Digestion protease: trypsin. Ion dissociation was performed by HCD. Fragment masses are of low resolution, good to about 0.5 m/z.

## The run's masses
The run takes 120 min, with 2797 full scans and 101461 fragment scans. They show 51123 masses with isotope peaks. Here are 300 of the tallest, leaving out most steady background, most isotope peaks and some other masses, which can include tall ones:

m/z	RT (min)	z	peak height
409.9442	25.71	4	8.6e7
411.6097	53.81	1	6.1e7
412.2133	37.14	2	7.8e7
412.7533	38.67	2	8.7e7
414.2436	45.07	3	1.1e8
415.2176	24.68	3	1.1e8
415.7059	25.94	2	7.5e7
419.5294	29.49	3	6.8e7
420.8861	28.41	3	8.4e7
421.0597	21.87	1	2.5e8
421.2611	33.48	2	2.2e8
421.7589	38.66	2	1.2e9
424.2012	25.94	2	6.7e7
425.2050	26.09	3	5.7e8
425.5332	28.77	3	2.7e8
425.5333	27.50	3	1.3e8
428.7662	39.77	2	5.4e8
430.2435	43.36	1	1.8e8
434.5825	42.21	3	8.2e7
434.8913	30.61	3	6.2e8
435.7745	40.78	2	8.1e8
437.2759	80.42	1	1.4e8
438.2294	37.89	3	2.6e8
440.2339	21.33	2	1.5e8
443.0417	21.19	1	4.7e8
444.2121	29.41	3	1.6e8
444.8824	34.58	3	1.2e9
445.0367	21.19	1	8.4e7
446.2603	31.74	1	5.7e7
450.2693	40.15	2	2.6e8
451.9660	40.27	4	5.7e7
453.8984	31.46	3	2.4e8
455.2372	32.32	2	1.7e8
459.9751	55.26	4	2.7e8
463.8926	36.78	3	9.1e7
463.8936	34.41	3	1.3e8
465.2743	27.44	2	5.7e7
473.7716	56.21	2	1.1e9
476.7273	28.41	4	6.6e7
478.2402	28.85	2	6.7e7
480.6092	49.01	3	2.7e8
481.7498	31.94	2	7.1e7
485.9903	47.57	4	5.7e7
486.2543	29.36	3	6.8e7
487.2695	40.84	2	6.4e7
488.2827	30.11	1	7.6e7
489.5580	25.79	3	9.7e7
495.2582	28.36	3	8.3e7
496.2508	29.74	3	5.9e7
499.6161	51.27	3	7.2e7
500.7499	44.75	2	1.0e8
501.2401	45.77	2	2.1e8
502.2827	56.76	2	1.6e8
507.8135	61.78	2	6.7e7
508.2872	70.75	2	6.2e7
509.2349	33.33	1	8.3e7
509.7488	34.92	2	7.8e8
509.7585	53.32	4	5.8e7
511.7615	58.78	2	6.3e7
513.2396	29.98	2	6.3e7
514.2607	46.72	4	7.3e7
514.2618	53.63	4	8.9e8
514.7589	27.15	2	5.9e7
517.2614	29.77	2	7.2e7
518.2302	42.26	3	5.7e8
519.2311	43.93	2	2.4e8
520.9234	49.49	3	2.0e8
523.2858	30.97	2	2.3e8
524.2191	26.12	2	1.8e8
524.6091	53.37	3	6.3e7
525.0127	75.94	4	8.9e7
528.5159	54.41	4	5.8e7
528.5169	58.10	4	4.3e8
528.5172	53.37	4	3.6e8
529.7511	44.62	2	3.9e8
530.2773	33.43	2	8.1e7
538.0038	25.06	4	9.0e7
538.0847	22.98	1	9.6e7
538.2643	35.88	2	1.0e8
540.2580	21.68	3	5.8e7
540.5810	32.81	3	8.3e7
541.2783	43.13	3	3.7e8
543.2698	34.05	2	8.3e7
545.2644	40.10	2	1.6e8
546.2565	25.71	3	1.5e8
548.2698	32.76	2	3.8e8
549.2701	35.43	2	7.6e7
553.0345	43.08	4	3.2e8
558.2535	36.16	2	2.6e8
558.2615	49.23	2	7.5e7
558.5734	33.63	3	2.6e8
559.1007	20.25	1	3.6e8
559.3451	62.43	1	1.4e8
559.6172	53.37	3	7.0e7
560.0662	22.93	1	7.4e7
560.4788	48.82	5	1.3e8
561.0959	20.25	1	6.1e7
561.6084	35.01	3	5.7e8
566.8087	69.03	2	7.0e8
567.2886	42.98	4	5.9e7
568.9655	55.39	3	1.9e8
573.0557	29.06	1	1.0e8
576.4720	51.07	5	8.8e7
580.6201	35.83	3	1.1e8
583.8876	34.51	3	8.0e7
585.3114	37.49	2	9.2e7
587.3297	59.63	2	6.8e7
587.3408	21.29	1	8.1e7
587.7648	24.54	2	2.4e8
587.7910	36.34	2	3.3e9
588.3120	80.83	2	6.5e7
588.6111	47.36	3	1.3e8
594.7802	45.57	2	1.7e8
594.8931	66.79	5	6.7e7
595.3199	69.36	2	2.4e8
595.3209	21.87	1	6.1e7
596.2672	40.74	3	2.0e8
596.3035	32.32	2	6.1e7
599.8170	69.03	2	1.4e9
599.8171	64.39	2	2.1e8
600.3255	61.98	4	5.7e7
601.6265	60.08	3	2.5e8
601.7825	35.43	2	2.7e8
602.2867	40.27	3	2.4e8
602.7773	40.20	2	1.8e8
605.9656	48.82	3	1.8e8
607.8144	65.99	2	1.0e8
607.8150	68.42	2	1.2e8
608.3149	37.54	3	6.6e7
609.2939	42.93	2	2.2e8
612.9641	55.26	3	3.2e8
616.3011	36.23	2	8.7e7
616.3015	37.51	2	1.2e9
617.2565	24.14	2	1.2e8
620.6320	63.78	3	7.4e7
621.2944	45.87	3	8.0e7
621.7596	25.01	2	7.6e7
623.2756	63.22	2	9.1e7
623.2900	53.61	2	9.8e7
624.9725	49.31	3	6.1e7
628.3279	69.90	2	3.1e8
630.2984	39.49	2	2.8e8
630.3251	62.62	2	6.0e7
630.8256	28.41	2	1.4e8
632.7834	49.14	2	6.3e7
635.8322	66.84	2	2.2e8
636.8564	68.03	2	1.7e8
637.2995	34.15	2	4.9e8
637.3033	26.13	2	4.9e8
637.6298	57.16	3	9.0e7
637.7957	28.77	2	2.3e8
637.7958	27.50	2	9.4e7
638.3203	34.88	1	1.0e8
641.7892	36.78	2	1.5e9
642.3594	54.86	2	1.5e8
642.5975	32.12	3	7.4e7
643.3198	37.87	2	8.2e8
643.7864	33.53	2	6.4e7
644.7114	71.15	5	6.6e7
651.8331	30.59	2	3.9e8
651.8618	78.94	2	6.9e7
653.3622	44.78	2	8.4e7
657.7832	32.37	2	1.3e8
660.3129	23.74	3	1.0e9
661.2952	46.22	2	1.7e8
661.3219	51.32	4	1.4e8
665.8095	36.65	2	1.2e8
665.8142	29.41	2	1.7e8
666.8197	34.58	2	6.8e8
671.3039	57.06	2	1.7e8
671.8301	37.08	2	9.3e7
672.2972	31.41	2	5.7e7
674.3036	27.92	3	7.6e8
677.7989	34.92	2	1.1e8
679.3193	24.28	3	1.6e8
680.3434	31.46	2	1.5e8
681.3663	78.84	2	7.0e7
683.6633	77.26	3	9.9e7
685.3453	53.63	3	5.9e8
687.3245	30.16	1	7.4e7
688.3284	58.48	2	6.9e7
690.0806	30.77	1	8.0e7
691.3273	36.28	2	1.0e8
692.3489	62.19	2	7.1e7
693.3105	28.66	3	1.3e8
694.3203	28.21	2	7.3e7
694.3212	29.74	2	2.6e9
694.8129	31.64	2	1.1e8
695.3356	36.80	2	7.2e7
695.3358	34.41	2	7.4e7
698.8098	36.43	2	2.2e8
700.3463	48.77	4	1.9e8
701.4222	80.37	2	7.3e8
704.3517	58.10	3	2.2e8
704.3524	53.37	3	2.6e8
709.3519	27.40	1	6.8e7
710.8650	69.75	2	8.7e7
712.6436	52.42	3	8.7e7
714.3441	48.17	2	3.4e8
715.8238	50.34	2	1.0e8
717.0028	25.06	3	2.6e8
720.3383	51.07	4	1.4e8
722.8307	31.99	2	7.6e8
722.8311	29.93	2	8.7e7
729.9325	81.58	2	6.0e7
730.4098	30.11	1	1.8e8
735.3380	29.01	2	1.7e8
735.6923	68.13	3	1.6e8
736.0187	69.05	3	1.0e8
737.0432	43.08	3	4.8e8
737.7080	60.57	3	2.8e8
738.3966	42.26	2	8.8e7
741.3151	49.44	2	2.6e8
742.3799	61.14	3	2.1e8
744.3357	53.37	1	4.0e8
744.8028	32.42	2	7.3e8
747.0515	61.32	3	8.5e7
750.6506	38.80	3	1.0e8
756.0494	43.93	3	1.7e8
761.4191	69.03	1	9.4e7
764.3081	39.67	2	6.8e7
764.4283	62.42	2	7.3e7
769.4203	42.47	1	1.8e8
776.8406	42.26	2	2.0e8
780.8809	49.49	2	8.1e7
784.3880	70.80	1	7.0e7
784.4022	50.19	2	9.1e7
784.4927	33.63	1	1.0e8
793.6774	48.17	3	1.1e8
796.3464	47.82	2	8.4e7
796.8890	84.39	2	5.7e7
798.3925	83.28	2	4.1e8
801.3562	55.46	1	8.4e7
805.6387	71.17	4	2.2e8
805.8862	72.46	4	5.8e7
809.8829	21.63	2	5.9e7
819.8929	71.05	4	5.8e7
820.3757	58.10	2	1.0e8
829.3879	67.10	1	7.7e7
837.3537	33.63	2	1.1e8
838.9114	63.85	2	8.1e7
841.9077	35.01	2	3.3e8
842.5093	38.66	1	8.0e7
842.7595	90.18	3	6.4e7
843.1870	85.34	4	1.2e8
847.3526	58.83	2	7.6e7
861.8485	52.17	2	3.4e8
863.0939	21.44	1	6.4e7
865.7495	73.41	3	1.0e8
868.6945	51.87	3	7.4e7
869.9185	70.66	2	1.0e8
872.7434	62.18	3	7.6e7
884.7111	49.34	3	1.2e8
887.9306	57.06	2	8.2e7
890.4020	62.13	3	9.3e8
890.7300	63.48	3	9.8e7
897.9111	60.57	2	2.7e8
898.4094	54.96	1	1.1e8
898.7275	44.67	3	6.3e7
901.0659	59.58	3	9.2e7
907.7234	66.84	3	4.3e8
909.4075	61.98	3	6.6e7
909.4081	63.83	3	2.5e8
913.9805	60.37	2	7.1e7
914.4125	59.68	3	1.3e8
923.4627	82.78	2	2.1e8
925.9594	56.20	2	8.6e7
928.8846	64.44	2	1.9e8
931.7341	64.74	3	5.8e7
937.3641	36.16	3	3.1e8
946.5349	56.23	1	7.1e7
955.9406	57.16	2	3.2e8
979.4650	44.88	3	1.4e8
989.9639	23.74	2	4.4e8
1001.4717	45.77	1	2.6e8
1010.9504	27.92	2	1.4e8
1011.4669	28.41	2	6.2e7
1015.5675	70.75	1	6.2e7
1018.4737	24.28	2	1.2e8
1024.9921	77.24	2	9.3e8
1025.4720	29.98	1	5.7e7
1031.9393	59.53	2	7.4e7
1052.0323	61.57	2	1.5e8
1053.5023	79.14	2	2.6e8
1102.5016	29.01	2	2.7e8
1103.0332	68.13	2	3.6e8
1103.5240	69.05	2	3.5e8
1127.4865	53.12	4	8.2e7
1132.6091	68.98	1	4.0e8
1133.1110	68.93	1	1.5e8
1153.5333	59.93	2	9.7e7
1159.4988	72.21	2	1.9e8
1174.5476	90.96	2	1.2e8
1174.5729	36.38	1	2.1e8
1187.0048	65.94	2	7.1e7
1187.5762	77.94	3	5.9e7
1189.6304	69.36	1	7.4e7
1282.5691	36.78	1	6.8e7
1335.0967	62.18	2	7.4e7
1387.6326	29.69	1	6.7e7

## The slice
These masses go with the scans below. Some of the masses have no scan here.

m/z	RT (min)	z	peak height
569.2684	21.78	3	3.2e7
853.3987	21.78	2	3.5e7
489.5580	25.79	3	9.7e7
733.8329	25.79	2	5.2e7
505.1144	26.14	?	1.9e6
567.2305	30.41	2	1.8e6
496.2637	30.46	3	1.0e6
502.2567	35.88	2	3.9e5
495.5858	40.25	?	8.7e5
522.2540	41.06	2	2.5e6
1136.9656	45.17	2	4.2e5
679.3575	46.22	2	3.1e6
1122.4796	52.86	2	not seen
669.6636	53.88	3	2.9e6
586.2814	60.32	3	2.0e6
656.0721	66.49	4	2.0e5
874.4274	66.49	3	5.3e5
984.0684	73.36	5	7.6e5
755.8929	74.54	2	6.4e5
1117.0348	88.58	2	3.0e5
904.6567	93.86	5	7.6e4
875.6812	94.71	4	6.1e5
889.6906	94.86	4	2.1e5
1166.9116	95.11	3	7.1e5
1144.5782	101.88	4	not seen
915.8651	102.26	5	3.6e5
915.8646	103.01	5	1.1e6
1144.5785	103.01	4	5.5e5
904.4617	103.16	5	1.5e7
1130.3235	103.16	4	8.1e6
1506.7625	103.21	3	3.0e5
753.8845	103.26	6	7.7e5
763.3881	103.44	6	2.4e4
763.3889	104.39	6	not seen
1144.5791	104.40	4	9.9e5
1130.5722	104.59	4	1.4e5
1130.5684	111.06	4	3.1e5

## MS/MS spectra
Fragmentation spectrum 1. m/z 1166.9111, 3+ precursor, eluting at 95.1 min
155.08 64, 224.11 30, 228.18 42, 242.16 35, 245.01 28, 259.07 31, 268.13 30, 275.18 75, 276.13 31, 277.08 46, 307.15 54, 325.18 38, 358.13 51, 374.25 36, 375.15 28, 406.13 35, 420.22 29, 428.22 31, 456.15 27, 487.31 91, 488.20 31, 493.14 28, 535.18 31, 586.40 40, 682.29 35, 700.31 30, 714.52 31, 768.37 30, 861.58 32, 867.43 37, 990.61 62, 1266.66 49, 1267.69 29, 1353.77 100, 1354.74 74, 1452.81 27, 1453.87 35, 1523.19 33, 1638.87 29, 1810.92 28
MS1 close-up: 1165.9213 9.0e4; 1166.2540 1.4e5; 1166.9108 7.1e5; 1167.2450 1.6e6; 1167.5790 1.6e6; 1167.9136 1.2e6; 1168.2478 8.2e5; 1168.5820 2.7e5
Peak annotations: [(155.08, "b2"), (224.11, "b3-H2O"), (242.16, "b3"), (275.18, "y2"), (325.18, "b4-H2O"), (374.25, "y3"), (428.22, "a5"), (456.15, "b5"), (487.31, "y4"), (488.20, "y4 M+1"), (586.40, "y5"), (682.29, "b7-H2O"), (700.31, "b7"), (714.52, "y6"), (861.58, "y7"), (990.61, "y8"), (1266.66, "y10"), (1267.69, "y10 M+1"), (1353.77, "y11"), (1354.74, "y11 M+1"), (1452.81, "y12"), (1638.87, "y14"), (1810.92, "y16")]
Best match: GPSTLDELFEELDKNGDGEVSFEEFQVLVKK, probability 0.99

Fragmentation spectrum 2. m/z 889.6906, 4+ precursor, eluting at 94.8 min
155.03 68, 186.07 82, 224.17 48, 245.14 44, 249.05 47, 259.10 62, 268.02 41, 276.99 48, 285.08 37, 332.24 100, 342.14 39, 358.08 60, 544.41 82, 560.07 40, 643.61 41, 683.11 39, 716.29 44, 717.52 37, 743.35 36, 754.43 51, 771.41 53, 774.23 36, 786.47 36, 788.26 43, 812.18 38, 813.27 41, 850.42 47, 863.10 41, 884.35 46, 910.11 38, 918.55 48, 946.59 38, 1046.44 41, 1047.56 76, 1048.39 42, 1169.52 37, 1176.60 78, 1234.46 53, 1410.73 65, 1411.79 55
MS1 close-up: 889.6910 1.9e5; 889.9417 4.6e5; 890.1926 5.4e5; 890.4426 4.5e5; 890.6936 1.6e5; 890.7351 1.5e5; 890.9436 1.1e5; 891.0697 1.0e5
Peak annotations: [(155.03, "b2"), (332.24, "y2"), (544.41, "y4"), (771.41, "y6"), (813.27, "b8"), (918.55, "y7"), (1047.56, "y8"), (1048.39, "y8 M+1"), (1169.52, "y20^2"), (1176.60, "y9"), (1234.46, "y21^2"), (1410.73, "y11"), (1411.79, "y11 M+1")]
Best match: GPSTLDELFEELDKNGDGEVSFEEFQVLVK[Carbamidomethyl]K, probability 0.30 / GPSTLDELFEELDKNGDGEVSFEEFQVLVKK[Carbamidomethyl], probability 0.10
Localization is not certain.

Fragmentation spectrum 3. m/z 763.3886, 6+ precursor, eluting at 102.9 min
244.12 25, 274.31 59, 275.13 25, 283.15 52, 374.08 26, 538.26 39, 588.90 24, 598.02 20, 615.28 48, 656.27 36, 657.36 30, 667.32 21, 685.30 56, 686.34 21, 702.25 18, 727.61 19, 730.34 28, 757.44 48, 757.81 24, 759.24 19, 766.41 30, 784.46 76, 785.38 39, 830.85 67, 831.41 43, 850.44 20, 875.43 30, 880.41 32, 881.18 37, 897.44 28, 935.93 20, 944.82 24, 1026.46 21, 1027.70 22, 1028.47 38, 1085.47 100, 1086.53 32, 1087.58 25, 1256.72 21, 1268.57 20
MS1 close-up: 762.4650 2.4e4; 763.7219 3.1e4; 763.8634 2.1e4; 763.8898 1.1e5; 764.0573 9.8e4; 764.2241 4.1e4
Peak annotations: [(538.26, "b5"), (656.27, "b12^2"), (667.32, "b6-H2O"), (685.30, "b6"), (686.34, "b6 M+1"), (757.44, "y12^2"), (766.41, "b7-H2O"), (784.46, "b7"), (785.38, "b7 M+1"), (830.85, "y13^2"), (875.43, "y6"), (880.41, "y14^2"), (944.82, "y15^2"), (1026.46, "y16^2"), (1085.47, "y8"), (1086.53, "y8 M+1"), (1268.57, "y20^2")]
Best match: LHTDAFVPGQPFELQFLVLENEYQVFVNSKPIC[Carbamidomethyl]QFAH[Carbamidomethyl]R, probability 0.35

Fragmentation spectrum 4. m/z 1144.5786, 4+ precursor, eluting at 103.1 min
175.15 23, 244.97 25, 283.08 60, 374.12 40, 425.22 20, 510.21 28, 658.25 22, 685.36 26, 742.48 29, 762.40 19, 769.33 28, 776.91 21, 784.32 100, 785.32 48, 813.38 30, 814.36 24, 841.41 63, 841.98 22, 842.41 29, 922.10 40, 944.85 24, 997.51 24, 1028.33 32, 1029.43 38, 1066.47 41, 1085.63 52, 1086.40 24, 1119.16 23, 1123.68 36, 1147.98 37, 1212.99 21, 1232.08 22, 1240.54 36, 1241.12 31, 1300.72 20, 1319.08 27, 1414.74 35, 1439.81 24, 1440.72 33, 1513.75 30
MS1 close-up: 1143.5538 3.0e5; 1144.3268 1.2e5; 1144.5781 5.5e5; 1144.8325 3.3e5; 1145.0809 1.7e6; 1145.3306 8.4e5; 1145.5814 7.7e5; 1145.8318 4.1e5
Peak annotations: [(175.15, "y1"), (510.21, "a5"), (685.36, "b6"), (776.91, "b14^2"), (784.32, "b7"), (785.32, "b7 M+1"), (841.41, "b15^2"), (944.85, "y15^2"), (1066.47, "b10"), (1085.63, "y8"), (1300.72, "y10"), (1414.74, "y11"), (1439.81, "b13"), (1513.75, "y12")]
Best match: LHTDAFVPGQPFELQFLVLENEYQVFVNSKPIC[Carbamidomethyl]QFAH[Carbamidomethyl]R, probability 0.20 / LHTDAFVPGQPFELQFLVLENEYQVFVNSK[Carbamidomethyl]PIC[Carbamidomethyl]QFAHR, probability 0.10
Localization is not certain.

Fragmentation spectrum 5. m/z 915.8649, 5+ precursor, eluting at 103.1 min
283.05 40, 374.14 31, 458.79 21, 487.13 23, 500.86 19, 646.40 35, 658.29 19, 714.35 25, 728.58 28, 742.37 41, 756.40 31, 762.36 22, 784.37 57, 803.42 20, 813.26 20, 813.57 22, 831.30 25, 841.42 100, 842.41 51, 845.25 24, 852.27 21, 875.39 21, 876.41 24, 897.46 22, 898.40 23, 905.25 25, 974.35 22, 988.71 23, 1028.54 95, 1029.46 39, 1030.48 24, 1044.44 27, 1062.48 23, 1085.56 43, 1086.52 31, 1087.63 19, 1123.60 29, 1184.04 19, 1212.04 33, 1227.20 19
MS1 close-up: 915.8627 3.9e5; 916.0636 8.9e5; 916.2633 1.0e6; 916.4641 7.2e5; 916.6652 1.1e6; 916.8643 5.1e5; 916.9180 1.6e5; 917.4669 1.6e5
Peak annotations: no assignments
Best match: no reliable match

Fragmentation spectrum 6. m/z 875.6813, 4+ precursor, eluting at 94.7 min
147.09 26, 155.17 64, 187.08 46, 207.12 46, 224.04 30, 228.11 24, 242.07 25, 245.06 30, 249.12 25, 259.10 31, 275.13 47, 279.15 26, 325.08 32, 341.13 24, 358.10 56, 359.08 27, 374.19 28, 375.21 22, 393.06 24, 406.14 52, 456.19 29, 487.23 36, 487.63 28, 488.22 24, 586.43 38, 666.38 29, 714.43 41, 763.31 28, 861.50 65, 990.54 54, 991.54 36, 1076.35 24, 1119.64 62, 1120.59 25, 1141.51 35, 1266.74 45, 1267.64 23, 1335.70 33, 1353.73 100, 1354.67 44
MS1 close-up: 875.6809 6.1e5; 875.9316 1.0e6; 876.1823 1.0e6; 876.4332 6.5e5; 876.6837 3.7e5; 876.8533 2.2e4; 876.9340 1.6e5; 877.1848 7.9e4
Against scan 1, the neutral mass is about 0.98 Da heavier. Recurring here: scan 1's y3, y4, y5, y6, y7, y8, y10 and y11.
Peak annotations: [(147.09, "y1"), (155.17, "b2"), (224.04, "b3-H2O"), (242.07, "b3"), (275.13, "y2"), (325.08, "b4-H2O"), (374.19, "y3"), (456.19, "b5"), (487.23, "y4"), (586.43, "y5"), (666.38, "b12^2"), (714.43, "y6"), (861.50, "y7"), (990.54, "y8"), (991.54, "y8 M+1"), (1119.64, "y9"), (1120.59, "y9 M+1"), (1141.51, "y20^2"), (1266.74, "y10"), (1267.64, "y10 M+1"), (1353.73, "y11"), (1354.67, "y11 M+1")]
Best match: GPSTLDELFEELDKN[Deamidated]GDGEVSFEEFQVLVKK, probability 0.75

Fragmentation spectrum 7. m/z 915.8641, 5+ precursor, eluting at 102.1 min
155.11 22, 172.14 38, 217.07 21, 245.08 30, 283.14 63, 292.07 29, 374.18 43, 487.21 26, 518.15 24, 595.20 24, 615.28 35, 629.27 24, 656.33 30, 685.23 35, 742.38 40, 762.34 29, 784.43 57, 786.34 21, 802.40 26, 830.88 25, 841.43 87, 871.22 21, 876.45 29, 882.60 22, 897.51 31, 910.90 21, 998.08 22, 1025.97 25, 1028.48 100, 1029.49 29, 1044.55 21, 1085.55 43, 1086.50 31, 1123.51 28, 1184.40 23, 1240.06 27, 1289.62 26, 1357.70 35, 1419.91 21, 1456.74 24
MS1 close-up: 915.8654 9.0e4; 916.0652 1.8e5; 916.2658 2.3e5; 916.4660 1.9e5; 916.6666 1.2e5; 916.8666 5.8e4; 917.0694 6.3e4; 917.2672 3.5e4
Peak annotations: [(595.20, "b5"), (742.38, "b6"), (802.40, "y13^2"), (841.43, "b7"), (1028.48, "y8"), (1029.49, "y8 M+1"), (1123.51, "b10"), (1240.06, "y20^2"), (1289.62, "y21^2"), (1357.70, "y11"), (1419.91, "y23^2"), (1456.74, "y12")]
Best match: LH[Carbamidomethyl]TDAFVPGQPFELQFLVLENEYQVFVNSKPIC[Carbamidomethyl]QFAHR, probability 0.20 / [Carbamidomethyl]-LHTDAFVPGQPFELQFLVLENEYQVFVNSKPIC[Carbamidomethyl]QFAHR, probability 0.15
Localization is not certain.

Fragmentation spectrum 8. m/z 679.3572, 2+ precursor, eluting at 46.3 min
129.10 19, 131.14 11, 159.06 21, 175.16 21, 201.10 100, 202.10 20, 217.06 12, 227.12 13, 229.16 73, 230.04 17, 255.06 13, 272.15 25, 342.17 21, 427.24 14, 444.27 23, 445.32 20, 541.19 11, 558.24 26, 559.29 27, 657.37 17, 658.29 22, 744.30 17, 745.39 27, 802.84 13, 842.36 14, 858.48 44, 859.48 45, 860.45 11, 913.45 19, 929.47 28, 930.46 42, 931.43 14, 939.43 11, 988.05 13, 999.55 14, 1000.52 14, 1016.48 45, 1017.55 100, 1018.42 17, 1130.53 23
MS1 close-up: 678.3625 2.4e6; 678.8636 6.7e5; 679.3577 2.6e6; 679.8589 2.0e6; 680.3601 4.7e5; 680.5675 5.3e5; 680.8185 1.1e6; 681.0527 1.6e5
Peak annotations: [(175.16, "y1"), (201.10, "a2"), (229.16, "b2"), (342.17, "b3"), (427.24, "y4-NH3"), (444.27, "y4"), (541.19, "y5-NH3"), (558.24, "y5"), (657.37, "y6"), (744.30, "y7"), (858.48, "y8"), (929.47, "y9"), (999.55, "y10-NH3"), (1016.48, "y10")]
Best match: DLLSANSVNPATR, probability 0.99

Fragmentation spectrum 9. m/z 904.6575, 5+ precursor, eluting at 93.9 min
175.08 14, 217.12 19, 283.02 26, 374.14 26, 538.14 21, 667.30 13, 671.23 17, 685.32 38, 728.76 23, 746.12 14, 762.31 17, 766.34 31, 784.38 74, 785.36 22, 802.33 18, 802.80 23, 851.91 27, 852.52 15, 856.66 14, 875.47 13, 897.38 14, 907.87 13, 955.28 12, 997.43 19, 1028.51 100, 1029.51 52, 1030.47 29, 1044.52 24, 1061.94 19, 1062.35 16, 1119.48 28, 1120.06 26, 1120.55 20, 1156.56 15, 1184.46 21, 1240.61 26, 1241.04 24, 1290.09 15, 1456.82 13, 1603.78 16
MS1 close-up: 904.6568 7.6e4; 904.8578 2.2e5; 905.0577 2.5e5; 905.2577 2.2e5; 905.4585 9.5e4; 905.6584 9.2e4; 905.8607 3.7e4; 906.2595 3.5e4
Peak annotations: [(175.08, "y1"), (538.14, "b5"), (667.30, "b6-H2O"), (685.32, "b6"), (766.34, "b7-H2O"), (784.38, "b7"), (785.36, "b7 M+1"), (802.80, "y13^2"), (851.91, "y14^2"), (997.43, "y16^2"), (1028.51, "y8"), (1029.51, "y8 M+1"), (1061.94, "y17^2"), (1119.48, "y18^2 or y27^3"), (1156.56, "y9"), (1184.46, "y19^2"), (1240.61, "y20^2"), (1290.09, "y21^2"), (1456.82, "y12"), (1603.78, "y13")]
Best match: LHTDAFVPGQPFELQFLVLEN[Deamidated]EYQVFVNSKPIC[Carbamidomethyl]QFAHR, probability 0.80 / LHTDAFVPGQPFELQFLVLENEYQ[Deamidated]VFVNSKPIC[Carbamidomethyl]QFAHR, probability 0.05
Localization is not certain.

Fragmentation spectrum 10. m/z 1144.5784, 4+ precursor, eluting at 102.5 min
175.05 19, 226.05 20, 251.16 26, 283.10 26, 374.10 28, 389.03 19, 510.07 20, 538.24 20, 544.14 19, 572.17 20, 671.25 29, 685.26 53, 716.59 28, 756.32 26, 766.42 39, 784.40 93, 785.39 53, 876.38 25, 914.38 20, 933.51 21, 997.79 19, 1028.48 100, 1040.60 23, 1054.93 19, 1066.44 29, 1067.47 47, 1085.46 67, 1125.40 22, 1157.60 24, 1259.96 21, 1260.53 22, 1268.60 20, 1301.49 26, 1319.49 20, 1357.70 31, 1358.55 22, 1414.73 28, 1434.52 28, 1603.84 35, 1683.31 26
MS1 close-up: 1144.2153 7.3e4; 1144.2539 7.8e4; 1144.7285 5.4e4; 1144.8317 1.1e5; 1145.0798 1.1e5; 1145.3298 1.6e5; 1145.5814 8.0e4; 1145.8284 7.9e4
Peak annotations: [(175.05, "y1"), (251.16, "b2"), (538.24, "b5"), (685.26, "b6"), (756.32, "a7"), (766.42, "b7-H2O"), (784.40, "b7"), (785.39, "b7 M+1"), (914.38, "y7-NH3 or b16^2"), (997.79, "y16^2"), (1028.48, "y8"), (1066.44, "b10"), (1268.60, "y20^2"), (1357.70, "y11"), (1358.55, "y11 M+1"), (1603.84, "y13")]
Best match: LHTDAFVPGQPFELQFLVLENE[Carbamidomethyl]YQVFVNSKPIC[Carbamidomethyl]QFAHR, probability 0.15 / LHTDAFVPGQPFELQFLVLE[Carbamidomethyl]NEYQVFVNSKPIC[Carbamidomethyl]QFAHR, probability 0.15
Localization is not certain.

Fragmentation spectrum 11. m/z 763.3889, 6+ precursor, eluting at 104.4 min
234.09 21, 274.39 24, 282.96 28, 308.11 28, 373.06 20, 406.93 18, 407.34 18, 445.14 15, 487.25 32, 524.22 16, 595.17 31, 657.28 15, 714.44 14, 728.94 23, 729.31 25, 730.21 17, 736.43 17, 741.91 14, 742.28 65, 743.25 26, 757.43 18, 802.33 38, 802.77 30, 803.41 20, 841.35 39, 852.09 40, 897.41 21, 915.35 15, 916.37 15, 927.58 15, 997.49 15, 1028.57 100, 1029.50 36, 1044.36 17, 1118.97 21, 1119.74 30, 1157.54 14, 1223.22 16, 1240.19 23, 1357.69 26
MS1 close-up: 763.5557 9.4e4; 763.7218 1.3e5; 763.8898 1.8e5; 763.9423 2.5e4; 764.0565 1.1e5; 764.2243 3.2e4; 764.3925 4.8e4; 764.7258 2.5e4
Peak annotations: [(308.11, "b2"), (524.22, "b4"), (595.17, "b5"), (729.31, "y12^2"), (742.28, "b6"), (743.25, "b6 M+1"), (802.33, "y13^2"), (841.35, "b7"), (852.09, "y14^2"), (997.49, "y16^2"), (1028.57, "y8"), (1029.50, "y8 M+1"), (1118.97, "y18^2"), (1240.19, "y20^2"), (1357.69, "y11")]
Best match: [Carbamidomethyl]-LHTDAFVPGQPFELQFLVLENEYQVFVNSKPIC[Carbamidomethyl]QFAHR, probability 0.35

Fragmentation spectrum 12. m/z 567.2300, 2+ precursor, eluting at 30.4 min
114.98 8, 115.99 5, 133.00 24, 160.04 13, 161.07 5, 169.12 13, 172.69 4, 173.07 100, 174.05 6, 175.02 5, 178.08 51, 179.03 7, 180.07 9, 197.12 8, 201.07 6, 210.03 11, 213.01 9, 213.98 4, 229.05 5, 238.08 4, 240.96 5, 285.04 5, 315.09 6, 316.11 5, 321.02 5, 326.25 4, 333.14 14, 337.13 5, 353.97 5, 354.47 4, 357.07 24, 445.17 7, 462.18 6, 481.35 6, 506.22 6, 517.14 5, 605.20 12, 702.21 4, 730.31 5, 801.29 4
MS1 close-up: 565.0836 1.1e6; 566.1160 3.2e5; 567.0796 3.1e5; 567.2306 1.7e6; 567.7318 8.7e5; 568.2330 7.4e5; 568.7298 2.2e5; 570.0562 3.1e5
Peak annotations: [(173.07, "y2"), (285.04, "b4"), (315.09, "y3-H2O"), (333.14, "y3"), (445.17, "b5"), (605.20, "b6"), (702.21, "b7"), (801.29, "b8")]
Best match: VGGAC[Carbamidomethyl]C[Carbamidomethyl]PVC[Carbamidomethyl]PG, probability 0.99

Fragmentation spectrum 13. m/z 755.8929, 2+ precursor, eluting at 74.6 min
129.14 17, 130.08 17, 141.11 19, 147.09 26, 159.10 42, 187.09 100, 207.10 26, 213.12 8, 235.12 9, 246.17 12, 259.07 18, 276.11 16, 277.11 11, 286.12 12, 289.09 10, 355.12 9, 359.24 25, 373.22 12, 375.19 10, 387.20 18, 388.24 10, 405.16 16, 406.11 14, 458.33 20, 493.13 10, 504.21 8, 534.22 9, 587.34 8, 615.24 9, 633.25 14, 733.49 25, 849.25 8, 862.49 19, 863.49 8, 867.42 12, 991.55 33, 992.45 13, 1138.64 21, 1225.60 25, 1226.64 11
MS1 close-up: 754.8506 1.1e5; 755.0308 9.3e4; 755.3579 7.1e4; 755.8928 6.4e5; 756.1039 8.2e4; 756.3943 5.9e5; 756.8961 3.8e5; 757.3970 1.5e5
Peak annotations: [(129.14, "y1-H2O"), (130.08, "y1-NH3"), (147.09, "y1"), (159.10, "a2"), (187.09, "b2"), (246.17, "y2"), (286.12, "b3"), (355.12, "b4-H2O"), (359.24, "y3"), (373.22, "b4"), (458.33, "y4"), (733.49, "y6"), (862.49, "y7"), (863.49, "y7 M+1"), (991.55, "y8"), (992.45, "y8 M+1"), (1138.64, "y9"), (1225.60, "y10"), (1226.64, "y10 M+1")]
Best match: GEVSFEEFQVLVK, probability 0.99

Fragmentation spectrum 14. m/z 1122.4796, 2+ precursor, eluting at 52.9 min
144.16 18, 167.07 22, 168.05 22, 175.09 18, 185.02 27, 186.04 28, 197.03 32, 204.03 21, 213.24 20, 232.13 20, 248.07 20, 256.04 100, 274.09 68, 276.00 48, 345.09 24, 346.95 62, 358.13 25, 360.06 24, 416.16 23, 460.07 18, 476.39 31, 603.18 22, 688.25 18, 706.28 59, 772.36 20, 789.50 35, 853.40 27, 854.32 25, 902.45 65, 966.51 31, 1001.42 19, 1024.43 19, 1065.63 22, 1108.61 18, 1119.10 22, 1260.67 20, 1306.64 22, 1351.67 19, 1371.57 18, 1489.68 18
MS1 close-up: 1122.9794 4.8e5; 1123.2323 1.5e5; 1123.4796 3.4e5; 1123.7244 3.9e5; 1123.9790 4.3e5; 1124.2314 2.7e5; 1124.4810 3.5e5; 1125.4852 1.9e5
Peak annotations: [(248.07, "a2"), (276.00, "b2"), (346.95, "b3"), (358.13, "y3-NH3"), (460.07, "b4"), (476.39, "y4"), (688.25, "y6-H2O"), (706.28, "y6"), (853.40, "y7"), (902.45, "b8-H2O"), (966.51, "y8"), (1065.63, "y9"), (1260.67, "b11-H2O"), (1306.64, "y11-H2O")]
Best match: DC[Carbamidomethyl]ALDEDTC[Carbamidomethyl]VVIM[Oxidation]TETNNK, probability 0.90

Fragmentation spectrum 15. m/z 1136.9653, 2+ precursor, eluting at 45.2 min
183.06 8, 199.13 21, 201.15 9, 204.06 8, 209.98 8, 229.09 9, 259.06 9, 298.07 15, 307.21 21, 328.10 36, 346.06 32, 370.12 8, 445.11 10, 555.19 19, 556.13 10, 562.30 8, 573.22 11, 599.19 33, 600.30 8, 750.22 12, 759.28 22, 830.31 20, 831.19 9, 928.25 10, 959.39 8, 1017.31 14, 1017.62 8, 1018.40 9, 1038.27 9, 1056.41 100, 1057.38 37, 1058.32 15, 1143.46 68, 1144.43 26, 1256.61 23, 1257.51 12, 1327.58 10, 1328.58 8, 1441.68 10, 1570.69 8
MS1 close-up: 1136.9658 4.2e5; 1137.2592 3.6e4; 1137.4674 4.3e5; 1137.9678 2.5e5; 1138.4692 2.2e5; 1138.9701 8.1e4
Peak annotations: [(199.13, "b2-H2O"), (307.21, "y2"), (328.10, "b3-H2O"), (346.06, "b3"), (445.11, "b4"), (599.19, "y4"), (600.30, "y4 M+1"), (759.28, "y5"), (830.31, "y6"), (831.19, "y6 M+1"), (928.25, "b8-H2O"), (959.39, "y7"), (1017.31, "b9"), (1038.27, "y8-H2O"), (1056.41, "y8"), (1057.38, "y8 M+1"), (1143.46, "y9"), (1144.43, "y9 M+1"), (1256.61, "y10"), (1257.51, "y10 M+1"), (1327.58, "y11"), (1328.58, "y11 M+1"), (1441.68, "y12"), (1570.69, "y13")]
Best match: DTEVEEENALSPEAC[Carbamidomethyl]YEC[Carbamidomethyl]K, probability 0.99

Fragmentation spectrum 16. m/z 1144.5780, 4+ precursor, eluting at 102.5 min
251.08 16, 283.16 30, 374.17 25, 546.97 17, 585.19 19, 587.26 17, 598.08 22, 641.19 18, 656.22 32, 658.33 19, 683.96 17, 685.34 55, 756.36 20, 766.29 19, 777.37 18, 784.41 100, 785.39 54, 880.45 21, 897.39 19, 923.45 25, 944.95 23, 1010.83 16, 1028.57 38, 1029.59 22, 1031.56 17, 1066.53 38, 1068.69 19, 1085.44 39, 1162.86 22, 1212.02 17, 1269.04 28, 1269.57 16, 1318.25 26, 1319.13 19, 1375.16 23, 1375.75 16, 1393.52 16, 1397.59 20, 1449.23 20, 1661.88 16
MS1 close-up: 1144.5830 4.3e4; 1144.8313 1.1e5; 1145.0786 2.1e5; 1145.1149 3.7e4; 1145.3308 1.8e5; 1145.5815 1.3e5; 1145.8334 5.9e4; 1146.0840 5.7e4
Peak annotations: [(251.08, "b2"), (587.26, "y4"), (656.22, "b12^2"), (685.34, "b6"), (756.36, "a7"), (766.29, "b7-H2O"), (777.37, "b14^2"), (784.41, "b7"), (785.39, "b7 M+1"), (880.45, "y14^2"), (944.95, "y15^2"), (1066.53, "b10"), (1085.44, "y8"), (1212.02, "y19^2"), (1269.04, "y20^2"), (1318.25, "y21^2"), (1375.16, "y22^2"), (1449.23, "b25-H2O^2")]
Best match: LHTDAFVPGQPFELQFLVLENEYQVFVNSKPIC[Carbamidomethyl]QFAH[Carbamidomethyl]R, probability 0.25 / LHTDAFVPGQPFELQFLVLENEYQVFVNSK[Carbamidomethyl]PIC[Carbamidomethyl]QFAHR, probability 0.10
Localization is not certain.

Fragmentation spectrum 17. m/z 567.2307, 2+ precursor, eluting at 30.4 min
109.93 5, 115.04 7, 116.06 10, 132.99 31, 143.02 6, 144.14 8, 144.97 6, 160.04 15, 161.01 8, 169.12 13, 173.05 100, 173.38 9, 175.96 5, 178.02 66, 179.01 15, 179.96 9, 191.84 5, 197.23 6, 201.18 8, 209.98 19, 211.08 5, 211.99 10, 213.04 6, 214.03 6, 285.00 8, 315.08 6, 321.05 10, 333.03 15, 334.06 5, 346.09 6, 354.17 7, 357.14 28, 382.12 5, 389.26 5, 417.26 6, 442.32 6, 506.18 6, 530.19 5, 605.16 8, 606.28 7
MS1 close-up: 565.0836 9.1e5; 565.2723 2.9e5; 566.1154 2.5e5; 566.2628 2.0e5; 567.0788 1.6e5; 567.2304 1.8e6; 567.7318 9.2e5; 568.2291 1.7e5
The same precursor as scan 12 and at about the same time. The peaks in common include that scan's b6, y2 and y3.
Peak annotations: [(173.05, "y2"), (315.08, "y3-H2O"), (333.03, "y3"), (605.16, "b6")]
Best match: VGGAC[Carbamidomethyl]C[Carbamidomethyl]PVC[Carbamidomethyl]PG, probability 0.99

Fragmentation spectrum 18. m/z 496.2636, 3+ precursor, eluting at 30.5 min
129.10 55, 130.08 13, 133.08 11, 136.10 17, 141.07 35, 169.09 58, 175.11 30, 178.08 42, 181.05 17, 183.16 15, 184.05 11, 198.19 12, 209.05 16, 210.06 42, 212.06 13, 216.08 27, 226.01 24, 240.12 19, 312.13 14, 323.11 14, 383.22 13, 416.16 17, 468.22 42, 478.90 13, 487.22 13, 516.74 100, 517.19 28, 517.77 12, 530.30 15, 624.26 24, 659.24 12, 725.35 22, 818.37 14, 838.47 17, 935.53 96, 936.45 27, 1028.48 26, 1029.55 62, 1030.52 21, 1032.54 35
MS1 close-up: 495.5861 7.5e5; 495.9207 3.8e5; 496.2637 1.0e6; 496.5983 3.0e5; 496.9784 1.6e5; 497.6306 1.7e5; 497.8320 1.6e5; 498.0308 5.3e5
Peak annotations: [(175.11, "y1"), (216.08, "b2"), (312.13, "y3-NH3"), (416.16, "y4"), (468.22, "y9^2"), (487.22, "y5"), (516.74, "y10^2"), (624.26, "y6"), (725.35, "y7"), (838.47, "y8"), (935.53, "y9"), (936.45, "y9 M+1"), (1032.54, "y10")]
Best match: SQPAAPPLTHASGPR, probability 0.99

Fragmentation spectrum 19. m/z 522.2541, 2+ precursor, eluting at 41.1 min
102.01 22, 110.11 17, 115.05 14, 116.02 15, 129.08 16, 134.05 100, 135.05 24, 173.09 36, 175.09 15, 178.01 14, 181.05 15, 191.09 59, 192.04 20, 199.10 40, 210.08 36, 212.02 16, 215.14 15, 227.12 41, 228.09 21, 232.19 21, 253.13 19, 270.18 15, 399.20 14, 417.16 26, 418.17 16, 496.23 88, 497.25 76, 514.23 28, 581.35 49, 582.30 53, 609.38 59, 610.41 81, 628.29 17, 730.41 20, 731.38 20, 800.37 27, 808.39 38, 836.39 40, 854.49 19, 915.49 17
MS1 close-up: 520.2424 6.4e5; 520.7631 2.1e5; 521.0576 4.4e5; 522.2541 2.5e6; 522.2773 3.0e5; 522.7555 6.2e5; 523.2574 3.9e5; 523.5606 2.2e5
Peak annotations: [(102.01, "a1"), (116.02, "y1-H2O"), (134.05, "y1"), (191.09, "y2"), (227.12, "b2-H2O"), (399.20, "y4-H2O"), (417.16, "y4"), (496.23, "b4-H2O"), (514.23, "b4"), (609.38, "b5-H2O")]
Best match: EDLRLPEGD, probability 0.99

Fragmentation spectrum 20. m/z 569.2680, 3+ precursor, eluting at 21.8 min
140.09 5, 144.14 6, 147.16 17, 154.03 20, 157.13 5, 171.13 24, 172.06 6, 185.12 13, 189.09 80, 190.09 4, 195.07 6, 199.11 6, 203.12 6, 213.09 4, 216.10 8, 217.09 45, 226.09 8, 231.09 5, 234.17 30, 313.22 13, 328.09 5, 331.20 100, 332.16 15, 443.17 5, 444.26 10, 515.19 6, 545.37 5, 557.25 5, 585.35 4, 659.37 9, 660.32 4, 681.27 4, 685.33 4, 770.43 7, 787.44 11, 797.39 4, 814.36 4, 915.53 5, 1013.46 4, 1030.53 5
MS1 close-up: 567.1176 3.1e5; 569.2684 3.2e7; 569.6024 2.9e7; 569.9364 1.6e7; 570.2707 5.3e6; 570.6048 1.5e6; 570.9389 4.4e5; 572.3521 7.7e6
Peak annotations: [(147.16, "y1"), (189.09, "a2"), (199.11, "b2-H2O"), (216.10, "y2-H2O"), (217.09, "b2"), (234.17, "y2"), (313.22, "y3-H2O"), (328.09, "b3-H2O"), (331.20, "y3"), (444.26, "y4"), (545.37, "y5"), (659.37, "y6"), (660.32, "y6 M+1"), (770.43, "y7-NH3"), (787.44, "y7"), (915.53, "y8")]
Best match: SEETDDNKQNTLPSK, probability 0.99

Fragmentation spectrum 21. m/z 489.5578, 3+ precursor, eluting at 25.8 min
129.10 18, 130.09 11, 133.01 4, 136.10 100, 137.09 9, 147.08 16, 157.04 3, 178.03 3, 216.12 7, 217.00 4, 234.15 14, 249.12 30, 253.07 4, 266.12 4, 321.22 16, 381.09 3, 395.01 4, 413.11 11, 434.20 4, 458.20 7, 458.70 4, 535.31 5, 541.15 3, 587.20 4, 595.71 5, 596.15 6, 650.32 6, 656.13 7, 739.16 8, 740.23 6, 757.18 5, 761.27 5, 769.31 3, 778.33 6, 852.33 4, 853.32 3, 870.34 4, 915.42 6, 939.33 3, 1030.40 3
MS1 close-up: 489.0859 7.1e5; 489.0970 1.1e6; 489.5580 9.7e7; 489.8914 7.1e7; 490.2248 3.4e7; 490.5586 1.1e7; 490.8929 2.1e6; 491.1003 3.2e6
Peak annotations: [(129.10, "y1-H2O"), (136.10, "imm(Y)"), (147.08, "y1"), (216.12, "y2-H2O"), (234.15, "y2"), (249.12, "a2"), (321.22, "y3"), (434.20, "y4"), (535.31, "y5"), (595.71, "y10^2"), (650.32, "y6"), (778.33, "y7"), (915.42, "y8"), (1030.40, "y9")]
Best match: YIC[Carbamidomethyl]DHQDTLSSK, probability 0.99

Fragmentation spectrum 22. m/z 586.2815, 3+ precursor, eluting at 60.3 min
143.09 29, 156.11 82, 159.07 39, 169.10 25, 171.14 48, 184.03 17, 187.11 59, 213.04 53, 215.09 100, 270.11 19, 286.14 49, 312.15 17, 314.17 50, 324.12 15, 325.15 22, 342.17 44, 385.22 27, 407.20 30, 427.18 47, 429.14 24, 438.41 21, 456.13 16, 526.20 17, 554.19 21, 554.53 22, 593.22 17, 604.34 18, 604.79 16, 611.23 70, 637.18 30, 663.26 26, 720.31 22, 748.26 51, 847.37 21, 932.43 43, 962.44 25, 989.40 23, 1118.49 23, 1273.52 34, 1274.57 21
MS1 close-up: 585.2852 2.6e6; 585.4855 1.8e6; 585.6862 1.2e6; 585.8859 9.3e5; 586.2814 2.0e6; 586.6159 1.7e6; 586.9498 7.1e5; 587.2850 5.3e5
Peak annotations: [(156.11, "y1"), (159.07, "imm(W)"), (187.11, "a2"), (215.09, "b2"), (286.14, "a3"), (314.17, "b3"), (324.12, "y2-H2O"), (325.15, "y2-NH3"), (342.17, "y2"), (385.22, "b4"), (456.13, "b9^2"), (554.19, "y4"), (593.22, "y5-H2O or b12-H2O^2"), (611.23, "y5"), (637.18, "y11^2"), (748.26, "y6"), (847.37, "y7"), (962.44, "y8"), (1273.52, "y11"), (1274.57, "y11 M+1")]
Best match: VDVAVPDVDVHGPDWH, probability 0.99

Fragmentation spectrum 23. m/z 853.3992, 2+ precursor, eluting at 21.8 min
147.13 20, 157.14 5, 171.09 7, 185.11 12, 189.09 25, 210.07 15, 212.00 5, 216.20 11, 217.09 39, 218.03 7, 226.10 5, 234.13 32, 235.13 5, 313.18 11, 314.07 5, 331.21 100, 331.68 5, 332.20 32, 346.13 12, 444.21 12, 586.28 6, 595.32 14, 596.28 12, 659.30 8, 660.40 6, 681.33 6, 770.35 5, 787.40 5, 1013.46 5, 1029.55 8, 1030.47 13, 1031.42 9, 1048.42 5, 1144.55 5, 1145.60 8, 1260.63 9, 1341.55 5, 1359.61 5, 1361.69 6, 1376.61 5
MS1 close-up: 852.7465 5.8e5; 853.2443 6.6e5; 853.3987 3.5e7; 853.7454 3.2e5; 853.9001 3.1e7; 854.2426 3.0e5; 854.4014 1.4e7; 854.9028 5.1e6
Same neutral mass as scan 20, in a different charge state and at about the same time. The peaks in common include scan 20's b2, y1, y2, y3, y4 and y7.
Peak annotations: [(147.13, "y1"), (189.09, "a2"), (216.20, "y2-H2O"), (217.09, "b2"), (234.13, "y2"), (313.18, "y3-H2O"), (331.21, "y3"), (346.13, "b3"), (444.21, "y4"), (681.33, "y12^2"), (770.35, "y7-NH3"), (787.40, "y7"), (1029.55, "y9"), (1030.47, "b9-NH3"), (1031.42, "b9-NH3 M+1"), (1144.55, "y10")]
Best match: SEETDDNKQNTLPSK, probability 0.99

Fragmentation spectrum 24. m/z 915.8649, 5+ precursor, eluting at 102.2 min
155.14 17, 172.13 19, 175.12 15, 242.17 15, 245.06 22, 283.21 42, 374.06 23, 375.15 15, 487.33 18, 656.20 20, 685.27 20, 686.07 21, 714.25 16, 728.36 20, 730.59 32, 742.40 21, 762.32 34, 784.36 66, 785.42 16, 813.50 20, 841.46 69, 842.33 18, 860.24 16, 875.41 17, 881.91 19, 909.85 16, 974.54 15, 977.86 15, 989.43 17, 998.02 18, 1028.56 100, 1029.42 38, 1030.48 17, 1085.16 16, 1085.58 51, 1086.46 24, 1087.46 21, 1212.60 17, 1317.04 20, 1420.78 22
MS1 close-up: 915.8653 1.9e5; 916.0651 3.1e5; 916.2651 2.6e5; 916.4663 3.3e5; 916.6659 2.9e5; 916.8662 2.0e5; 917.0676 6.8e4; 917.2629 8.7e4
Peak annotations: no assignments
Best match: unidentified

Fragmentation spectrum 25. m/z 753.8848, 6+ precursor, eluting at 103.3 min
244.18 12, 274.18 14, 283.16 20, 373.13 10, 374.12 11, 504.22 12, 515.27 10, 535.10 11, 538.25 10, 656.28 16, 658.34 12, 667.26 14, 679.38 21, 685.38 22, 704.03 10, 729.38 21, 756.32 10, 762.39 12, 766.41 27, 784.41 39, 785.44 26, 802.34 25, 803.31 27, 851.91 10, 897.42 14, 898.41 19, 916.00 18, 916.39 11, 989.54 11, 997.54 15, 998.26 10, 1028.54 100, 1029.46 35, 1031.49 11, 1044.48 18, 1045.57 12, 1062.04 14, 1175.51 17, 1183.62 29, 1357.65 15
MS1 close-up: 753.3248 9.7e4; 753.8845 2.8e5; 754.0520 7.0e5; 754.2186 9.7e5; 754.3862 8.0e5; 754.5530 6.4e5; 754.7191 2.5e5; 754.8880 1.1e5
Peak annotations: [(538.25, "b5"), (658.34, "y5"), (667.26, "b6-H2O"), (679.38, "y11^2"), (685.38, "b6"), (766.41, "b7-H2O"), (784.41, "b7"), (802.34, "y13^2"), (851.91, "y14^2"), (916.00, "y15^2"), (989.54, "y24^3"), (997.54, "y16^2"), (1028.54, "y8"), (1029.46, "y8 M+1"), (1062.04, "y17^2"), (1183.62, "y19^2"), (1357.65, "y11")]
Best match: LHTDAFVPGQPFELQFLVLENEYQVFVNSKPIC[Carbamidomethyl]QFAHR, probability 0.90

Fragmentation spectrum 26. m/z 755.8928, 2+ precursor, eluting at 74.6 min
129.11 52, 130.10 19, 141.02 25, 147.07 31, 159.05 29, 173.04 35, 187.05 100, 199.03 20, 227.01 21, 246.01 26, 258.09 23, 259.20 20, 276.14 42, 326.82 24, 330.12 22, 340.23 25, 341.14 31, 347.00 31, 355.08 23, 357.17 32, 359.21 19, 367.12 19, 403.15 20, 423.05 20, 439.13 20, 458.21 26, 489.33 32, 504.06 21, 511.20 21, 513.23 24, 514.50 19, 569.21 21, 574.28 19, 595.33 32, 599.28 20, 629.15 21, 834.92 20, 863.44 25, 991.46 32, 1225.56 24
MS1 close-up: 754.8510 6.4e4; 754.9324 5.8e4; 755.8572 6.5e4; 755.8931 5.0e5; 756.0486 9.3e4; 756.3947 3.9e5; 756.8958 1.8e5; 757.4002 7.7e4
Same precursor as scan 13 and at about the same time. Shared peaks include that scan's b2, y1, y2, y3, y4, y8 and y10.
Peak annotations: [(129.11, "y1-H2O"), (147.07, "y1"), (159.05, "a2"), (187.05, "b2"), (246.01, "y2"), (258.09, "a3"), (341.14, "y3-H2O"), (355.08, "b4-H2O"), (359.21, "y3"), (367.12, "y6^2"), (458.21, "y4"), (991.46, "y8"), (1225.56, "y10")]
Best match: GEVSFEEFQVLVK, probability 0.99

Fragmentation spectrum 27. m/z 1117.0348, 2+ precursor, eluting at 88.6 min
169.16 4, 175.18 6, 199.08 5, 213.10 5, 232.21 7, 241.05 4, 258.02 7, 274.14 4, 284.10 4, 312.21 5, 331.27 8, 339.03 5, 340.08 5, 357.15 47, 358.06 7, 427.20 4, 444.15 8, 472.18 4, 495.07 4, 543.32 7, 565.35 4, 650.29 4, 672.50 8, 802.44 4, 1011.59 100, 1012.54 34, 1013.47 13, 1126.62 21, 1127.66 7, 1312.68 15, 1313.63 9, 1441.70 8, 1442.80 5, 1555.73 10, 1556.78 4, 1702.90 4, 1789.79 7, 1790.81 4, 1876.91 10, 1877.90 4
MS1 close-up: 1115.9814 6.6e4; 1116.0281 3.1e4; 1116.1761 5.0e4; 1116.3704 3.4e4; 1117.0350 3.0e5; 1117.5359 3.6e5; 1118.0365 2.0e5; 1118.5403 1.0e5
Peak annotations: [(175.18, "y1"), (232.21, "y2"), (241.05, "b2-NH3"), (258.02, "b2"), (331.27, "y3"), (339.03, "b3-H2O"), (340.08, "b3-NH3"), (357.15, "b3"), (358.06, "b3 M+1"), (444.15, "b4"), (543.32, "y5"), (650.29, "a6"), (672.50, "y6"), (1011.59, "y9"), (1012.54, "y9 M+1"), (1126.62, "y10"), (1127.66, "y10 M+1"), (1312.68, "y11"), (1313.63, "y11 M+1"), (1441.70, "y12"), (1442.80, "y12 M+1"), (1555.73, "y13"), (1556.78, "y13 M+1"), (1702.90, "y14"), (1876.91, "y16"), (1877.90, "y16 M+1")]
Best match: C[Carbamidomethyl]PVSSFNEWDPLEEVIVGR, probability 0.99

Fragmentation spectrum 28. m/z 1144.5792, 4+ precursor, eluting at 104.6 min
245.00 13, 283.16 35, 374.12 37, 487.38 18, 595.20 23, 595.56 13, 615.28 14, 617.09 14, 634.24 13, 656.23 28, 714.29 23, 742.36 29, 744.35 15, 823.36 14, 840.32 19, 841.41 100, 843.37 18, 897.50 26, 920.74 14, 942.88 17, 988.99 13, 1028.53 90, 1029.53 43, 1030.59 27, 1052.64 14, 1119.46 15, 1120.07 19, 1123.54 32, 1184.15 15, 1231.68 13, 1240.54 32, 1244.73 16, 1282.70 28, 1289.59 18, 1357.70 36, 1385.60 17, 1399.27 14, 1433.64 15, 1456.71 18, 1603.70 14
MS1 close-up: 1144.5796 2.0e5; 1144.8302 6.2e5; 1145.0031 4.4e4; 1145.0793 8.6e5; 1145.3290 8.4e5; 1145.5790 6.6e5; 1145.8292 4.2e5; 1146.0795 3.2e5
Peak annotations: [(595.20, "b5"), (714.29, "a6"), (742.36, "b6"), (823.36, "b7-H2O"), (841.41, "b7"), (942.88, "b16^2"), (1028.53, "y8"), (1029.53, "y8 M+1"), (1119.46, "y27^3 or y18^2"), (1123.54, "b10"), (1240.54, "y20^2"), (1282.70, "b22-H2O^2"), (1289.59, "y21^2"), (1357.70, "y11"), (1456.71, "y12"), (1603.70, "y13")]
Best match: LH[Carbamidomethyl]TDAFVPGQPFELQFLVLENEYQVFVNSKPIC[Carbamidomethyl]QFAHR, probability 0.25 / [Carbamidomethyl]-LHTDAFVPGQPFELQFLVLENEYQVFVNSKPIC[Carbamidomethyl]QFAHR, probability 0.05 / LHTD[Carbamidomethyl]AFVPGQPFELQFLVLENEYQVFVNSKPIC[Carbamidomethyl]QFAHR, probability 0.05
Localization is not certain.

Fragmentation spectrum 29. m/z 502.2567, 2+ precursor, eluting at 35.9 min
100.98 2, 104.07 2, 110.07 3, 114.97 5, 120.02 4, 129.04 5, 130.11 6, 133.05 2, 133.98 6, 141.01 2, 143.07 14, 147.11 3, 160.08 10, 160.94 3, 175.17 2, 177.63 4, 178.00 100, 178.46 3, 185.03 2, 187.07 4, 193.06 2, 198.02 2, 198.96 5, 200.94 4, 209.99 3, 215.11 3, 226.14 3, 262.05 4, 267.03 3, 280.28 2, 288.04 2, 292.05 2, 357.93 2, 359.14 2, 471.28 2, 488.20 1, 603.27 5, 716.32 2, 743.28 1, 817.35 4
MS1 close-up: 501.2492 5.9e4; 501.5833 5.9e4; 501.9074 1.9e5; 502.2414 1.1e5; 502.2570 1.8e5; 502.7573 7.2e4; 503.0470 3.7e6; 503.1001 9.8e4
Peak annotations: [(187.07, "b2"), (603.27, "y5"), (817.35, "y7")]
Best match: GETLDEAIR, probability 0.90

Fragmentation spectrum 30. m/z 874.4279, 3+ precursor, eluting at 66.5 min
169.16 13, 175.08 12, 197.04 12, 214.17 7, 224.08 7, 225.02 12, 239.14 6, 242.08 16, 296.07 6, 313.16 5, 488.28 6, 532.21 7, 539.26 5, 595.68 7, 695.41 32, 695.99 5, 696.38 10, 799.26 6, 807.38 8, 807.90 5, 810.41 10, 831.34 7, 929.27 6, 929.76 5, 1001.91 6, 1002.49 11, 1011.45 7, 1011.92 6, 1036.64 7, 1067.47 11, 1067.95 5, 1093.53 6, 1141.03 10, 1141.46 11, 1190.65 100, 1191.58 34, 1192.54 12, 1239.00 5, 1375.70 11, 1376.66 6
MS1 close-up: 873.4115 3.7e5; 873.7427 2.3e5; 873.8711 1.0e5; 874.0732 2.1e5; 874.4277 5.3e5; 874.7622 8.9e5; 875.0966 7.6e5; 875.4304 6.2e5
Peak annotations: [(175.08, "y1"), (214.17, "a2"), (224.08, "b2-H2O"), (242.08, "b2"), (313.16, "a3"), (488.28, "b4"), (532.21, "y4"), (695.41, "y5"), (807.38, "y14^2"), (810.41, "y6"), (929.76, "y16^2"), (1011.45, "y17^2"), (1067.47, "y18^2"), (1093.53, "y9"), (1141.03, "y19^2"), (1190.65, "y10 or y20^2"), (1239.00, "y21^2"), (1375.70, "y12"), (1376.66, "y12 M+1")]
Best match: [Carbamidomethyl]-SPVFLYEDHTGKPGPEDYPLFR, probability 0.85

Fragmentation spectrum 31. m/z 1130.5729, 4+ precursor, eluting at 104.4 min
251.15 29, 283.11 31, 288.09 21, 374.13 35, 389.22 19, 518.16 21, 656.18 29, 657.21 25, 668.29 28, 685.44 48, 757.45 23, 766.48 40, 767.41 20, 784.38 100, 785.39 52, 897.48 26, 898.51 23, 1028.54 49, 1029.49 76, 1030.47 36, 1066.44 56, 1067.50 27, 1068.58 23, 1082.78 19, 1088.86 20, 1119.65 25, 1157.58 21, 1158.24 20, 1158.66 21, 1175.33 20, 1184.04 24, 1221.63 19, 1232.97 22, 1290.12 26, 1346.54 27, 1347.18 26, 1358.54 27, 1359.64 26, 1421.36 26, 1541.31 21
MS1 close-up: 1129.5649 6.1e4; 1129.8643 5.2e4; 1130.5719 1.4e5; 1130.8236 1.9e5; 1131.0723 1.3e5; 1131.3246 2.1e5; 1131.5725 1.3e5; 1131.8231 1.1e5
Peak annotations: [(251.15, "b2"), (656.18, "b12^2"), (668.29, "b6-NH3"), (685.44, "b6"), (784.38, "b7"), (785.39, "b7 M+1"), (1029.49, "y8"), (1030.47, "y8 M+1"), (1066.44, "b10"), (1067.50, "b10 M+1"), (1119.65, "y18^2 or y27^3"), (1157.58, "y9"), (1184.04, "y19^2"), (1290.12, "y21^2"), (1346.54, "y22^2"), (1358.54, "y11"), (1359.64, "y11 M+1")]
Best match: LHTDAFVPGQPFELQFLVLENEYQVFVNSKPIC[Carbamidomethyl]Q[Deamidated]FAHR, probability 0.40 / LHTDAFVPGQPFELQFLVLENEYQVFVN[Deamidated]SKPIC[Carbamidomethyl]QFAHR, probability 0.25 / LHTDAFVPGQPFELQFLVLEN[Deamidated]EYQVFVNSKPIC[Carbamidomethyl]QFAHR, probability 0.10
Localization is not certain.

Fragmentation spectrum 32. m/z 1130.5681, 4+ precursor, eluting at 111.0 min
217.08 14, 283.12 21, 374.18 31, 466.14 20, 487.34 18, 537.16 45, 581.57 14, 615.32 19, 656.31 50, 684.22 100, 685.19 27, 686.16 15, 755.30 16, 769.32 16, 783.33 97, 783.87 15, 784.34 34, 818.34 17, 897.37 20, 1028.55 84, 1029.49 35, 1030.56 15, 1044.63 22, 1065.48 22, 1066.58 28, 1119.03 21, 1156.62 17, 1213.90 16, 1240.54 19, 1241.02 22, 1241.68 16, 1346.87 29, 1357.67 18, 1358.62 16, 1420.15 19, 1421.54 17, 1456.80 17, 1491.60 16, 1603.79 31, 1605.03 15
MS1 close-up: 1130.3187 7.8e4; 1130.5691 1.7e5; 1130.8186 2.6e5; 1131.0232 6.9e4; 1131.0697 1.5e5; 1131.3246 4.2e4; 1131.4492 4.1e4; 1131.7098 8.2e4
Peak annotations: [(466.14, "y7^2"), (656.31, "b12^2"), (818.34, "y6"), (1028.55, "y8"), (1029.49, "y8 M+1"), (1066.58, "b10"), (1156.62, "y9"), (1213.90, "y30^3"), (1241.02, "y20^2"), (1346.87, "y22^2"), (1357.67, "y11"), (1358.62, "y11 M+1"), (1420.15, "y23^2"), (1456.80, "y12"), (1603.79, "y13")]
Best match: LHTDAFVPGQPFELQFLVLEN[Deamidated]EYQVFVNSKPIC[Carbamidomethyl]QFAHR, probability 0.40 / LHTDAFVPGQPFELQFLVLENEYQ[Deamidated]VFVNSKPIC[Carbamidomethyl]QFAHR, probability 0.15 / LHTDAFVPGQPFELQ[Deamidated]FLVLENEYQVFVNSKPIC[Carbamidomethyl]QFAHR, probability 0.10
Localization is not certain.

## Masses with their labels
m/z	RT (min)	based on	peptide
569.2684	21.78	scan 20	SEETDDNKQNTLPSK
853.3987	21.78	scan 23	SEETDDNKQNTLPSK
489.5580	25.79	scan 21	YIC[Carbamidomethyl]DHQDTLSSK
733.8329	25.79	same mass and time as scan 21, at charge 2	YIC[Carbamidomethyl]DHQDTLSSK
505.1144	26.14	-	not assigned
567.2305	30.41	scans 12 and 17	VGGAC[Carbamidomethyl]C[Carbamidomethyl]PVC[Carbamidomethyl]PG
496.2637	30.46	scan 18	SQPAAPPLTHASGPR
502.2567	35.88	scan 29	GETLDEAIR
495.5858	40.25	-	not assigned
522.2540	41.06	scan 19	EDLRLPEGD
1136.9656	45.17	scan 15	DTEVEEENALSPEAC[Carbamidomethyl]YEC[Carbamidomethyl]K
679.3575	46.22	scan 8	DLLSANSVNPATR
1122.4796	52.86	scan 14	DC[Carbamidomethyl]ALDEDTC[Carbamidomethyl]VVIM[Oxidation]TETNNK
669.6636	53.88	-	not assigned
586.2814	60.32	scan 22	VDVAVPDVDVHGPDWH
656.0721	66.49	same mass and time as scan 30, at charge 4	[Carbamidomethyl]-SPVFLYEDHTGKPGPEDYPLFR
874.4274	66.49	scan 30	[Carbamidomethyl]-SPVFLYEDHTGKPGPEDYPLFR
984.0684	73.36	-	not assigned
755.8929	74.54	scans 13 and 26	GEVSFEEFQVLVK
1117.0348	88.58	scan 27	C[Carbamidomethyl]PVSSFNEWDPLEEVIVGR
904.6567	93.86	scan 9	LHTDAFVPGQPFELQFLVLEN[Deamidated]EYQVFVNSKPIC[Carbamidomethyl]QFAHR (site uncertain)
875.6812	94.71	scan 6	GPSTLDELFEELDKN[Deamidated]GDGEVSFEEFQVLVKK (uncertain)
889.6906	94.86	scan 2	GPSTLDELFEELDKNGDGEVSFEEFQVLVK[Carbamidomethyl]K (only a guess)
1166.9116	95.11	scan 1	GPSTLDELFEELDKNGDGEVSFEEFQVLVKK
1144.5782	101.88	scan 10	LHTDAFVPGQPFELQFLVLENE[Carbamidomethyl]YQVFVNSKPIC[Carbamidomethyl]QFAHR (only a guess)
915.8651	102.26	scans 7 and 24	LH[Carbamidomethyl]TDAFVPGQPFELQFLVLENEYQVFVNSKPIC[Carbamidomethyl]QFAHR (only a guess)
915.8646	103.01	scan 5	not assigned
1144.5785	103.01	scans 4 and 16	LHTDAFVPGQPFELQFLVLENEYQVFVNSKPIC[Carbamidomethyl]QFAH[Carbamidomethyl]R (only a guess)
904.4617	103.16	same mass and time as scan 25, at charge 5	LHTDAFVPGQPFELQFLVLENEYQVFVNSKPIC[Carbamidomethyl]QFAHR
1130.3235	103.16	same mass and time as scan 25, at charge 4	LHTDAFVPGQPFELQFLVLENEYQVFVNSKPIC[Carbamidomethyl]QFAHR
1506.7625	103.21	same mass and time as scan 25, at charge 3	LHTDAFVPGQPFELQFLVLENEYQVFVNSKPIC[Carbamidomethyl]QFAHR
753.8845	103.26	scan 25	LHTDAFVPGQPFELQFLVLENEYQVFVNSKPIC[Carbamidomethyl]QFAHR
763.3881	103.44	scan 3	LHTDAFVPGQPFELQFLVLENEYQVFVNSKPIC[Carbamidomethyl]QFAH[Carbamidomethyl]R (only a guess)
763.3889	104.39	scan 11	[Carbamidomethyl]-LHTDAFVPGQPFELQFLVLENEYQVFVNSKPIC[Carbamidomethyl]QFAHR (only a guess)
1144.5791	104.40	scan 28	LH[Carbamidomethyl]TDAFVPGQPFELQFLVLENEYQVFVNSKPIC[Carbamidomethyl]QFAHR (only a guess)
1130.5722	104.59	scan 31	LHTDAFVPGQPFELQFLVLENEYQVFVNSKPIC[Carbamidomethyl]Q[Deamidated]FAHR (only a guess)
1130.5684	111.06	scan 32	LHTDAFVPGQPFELQFLVLEN[Deamidated]EYQVFVNSKPIC[Carbamidomethyl]QFAHR (only a guess)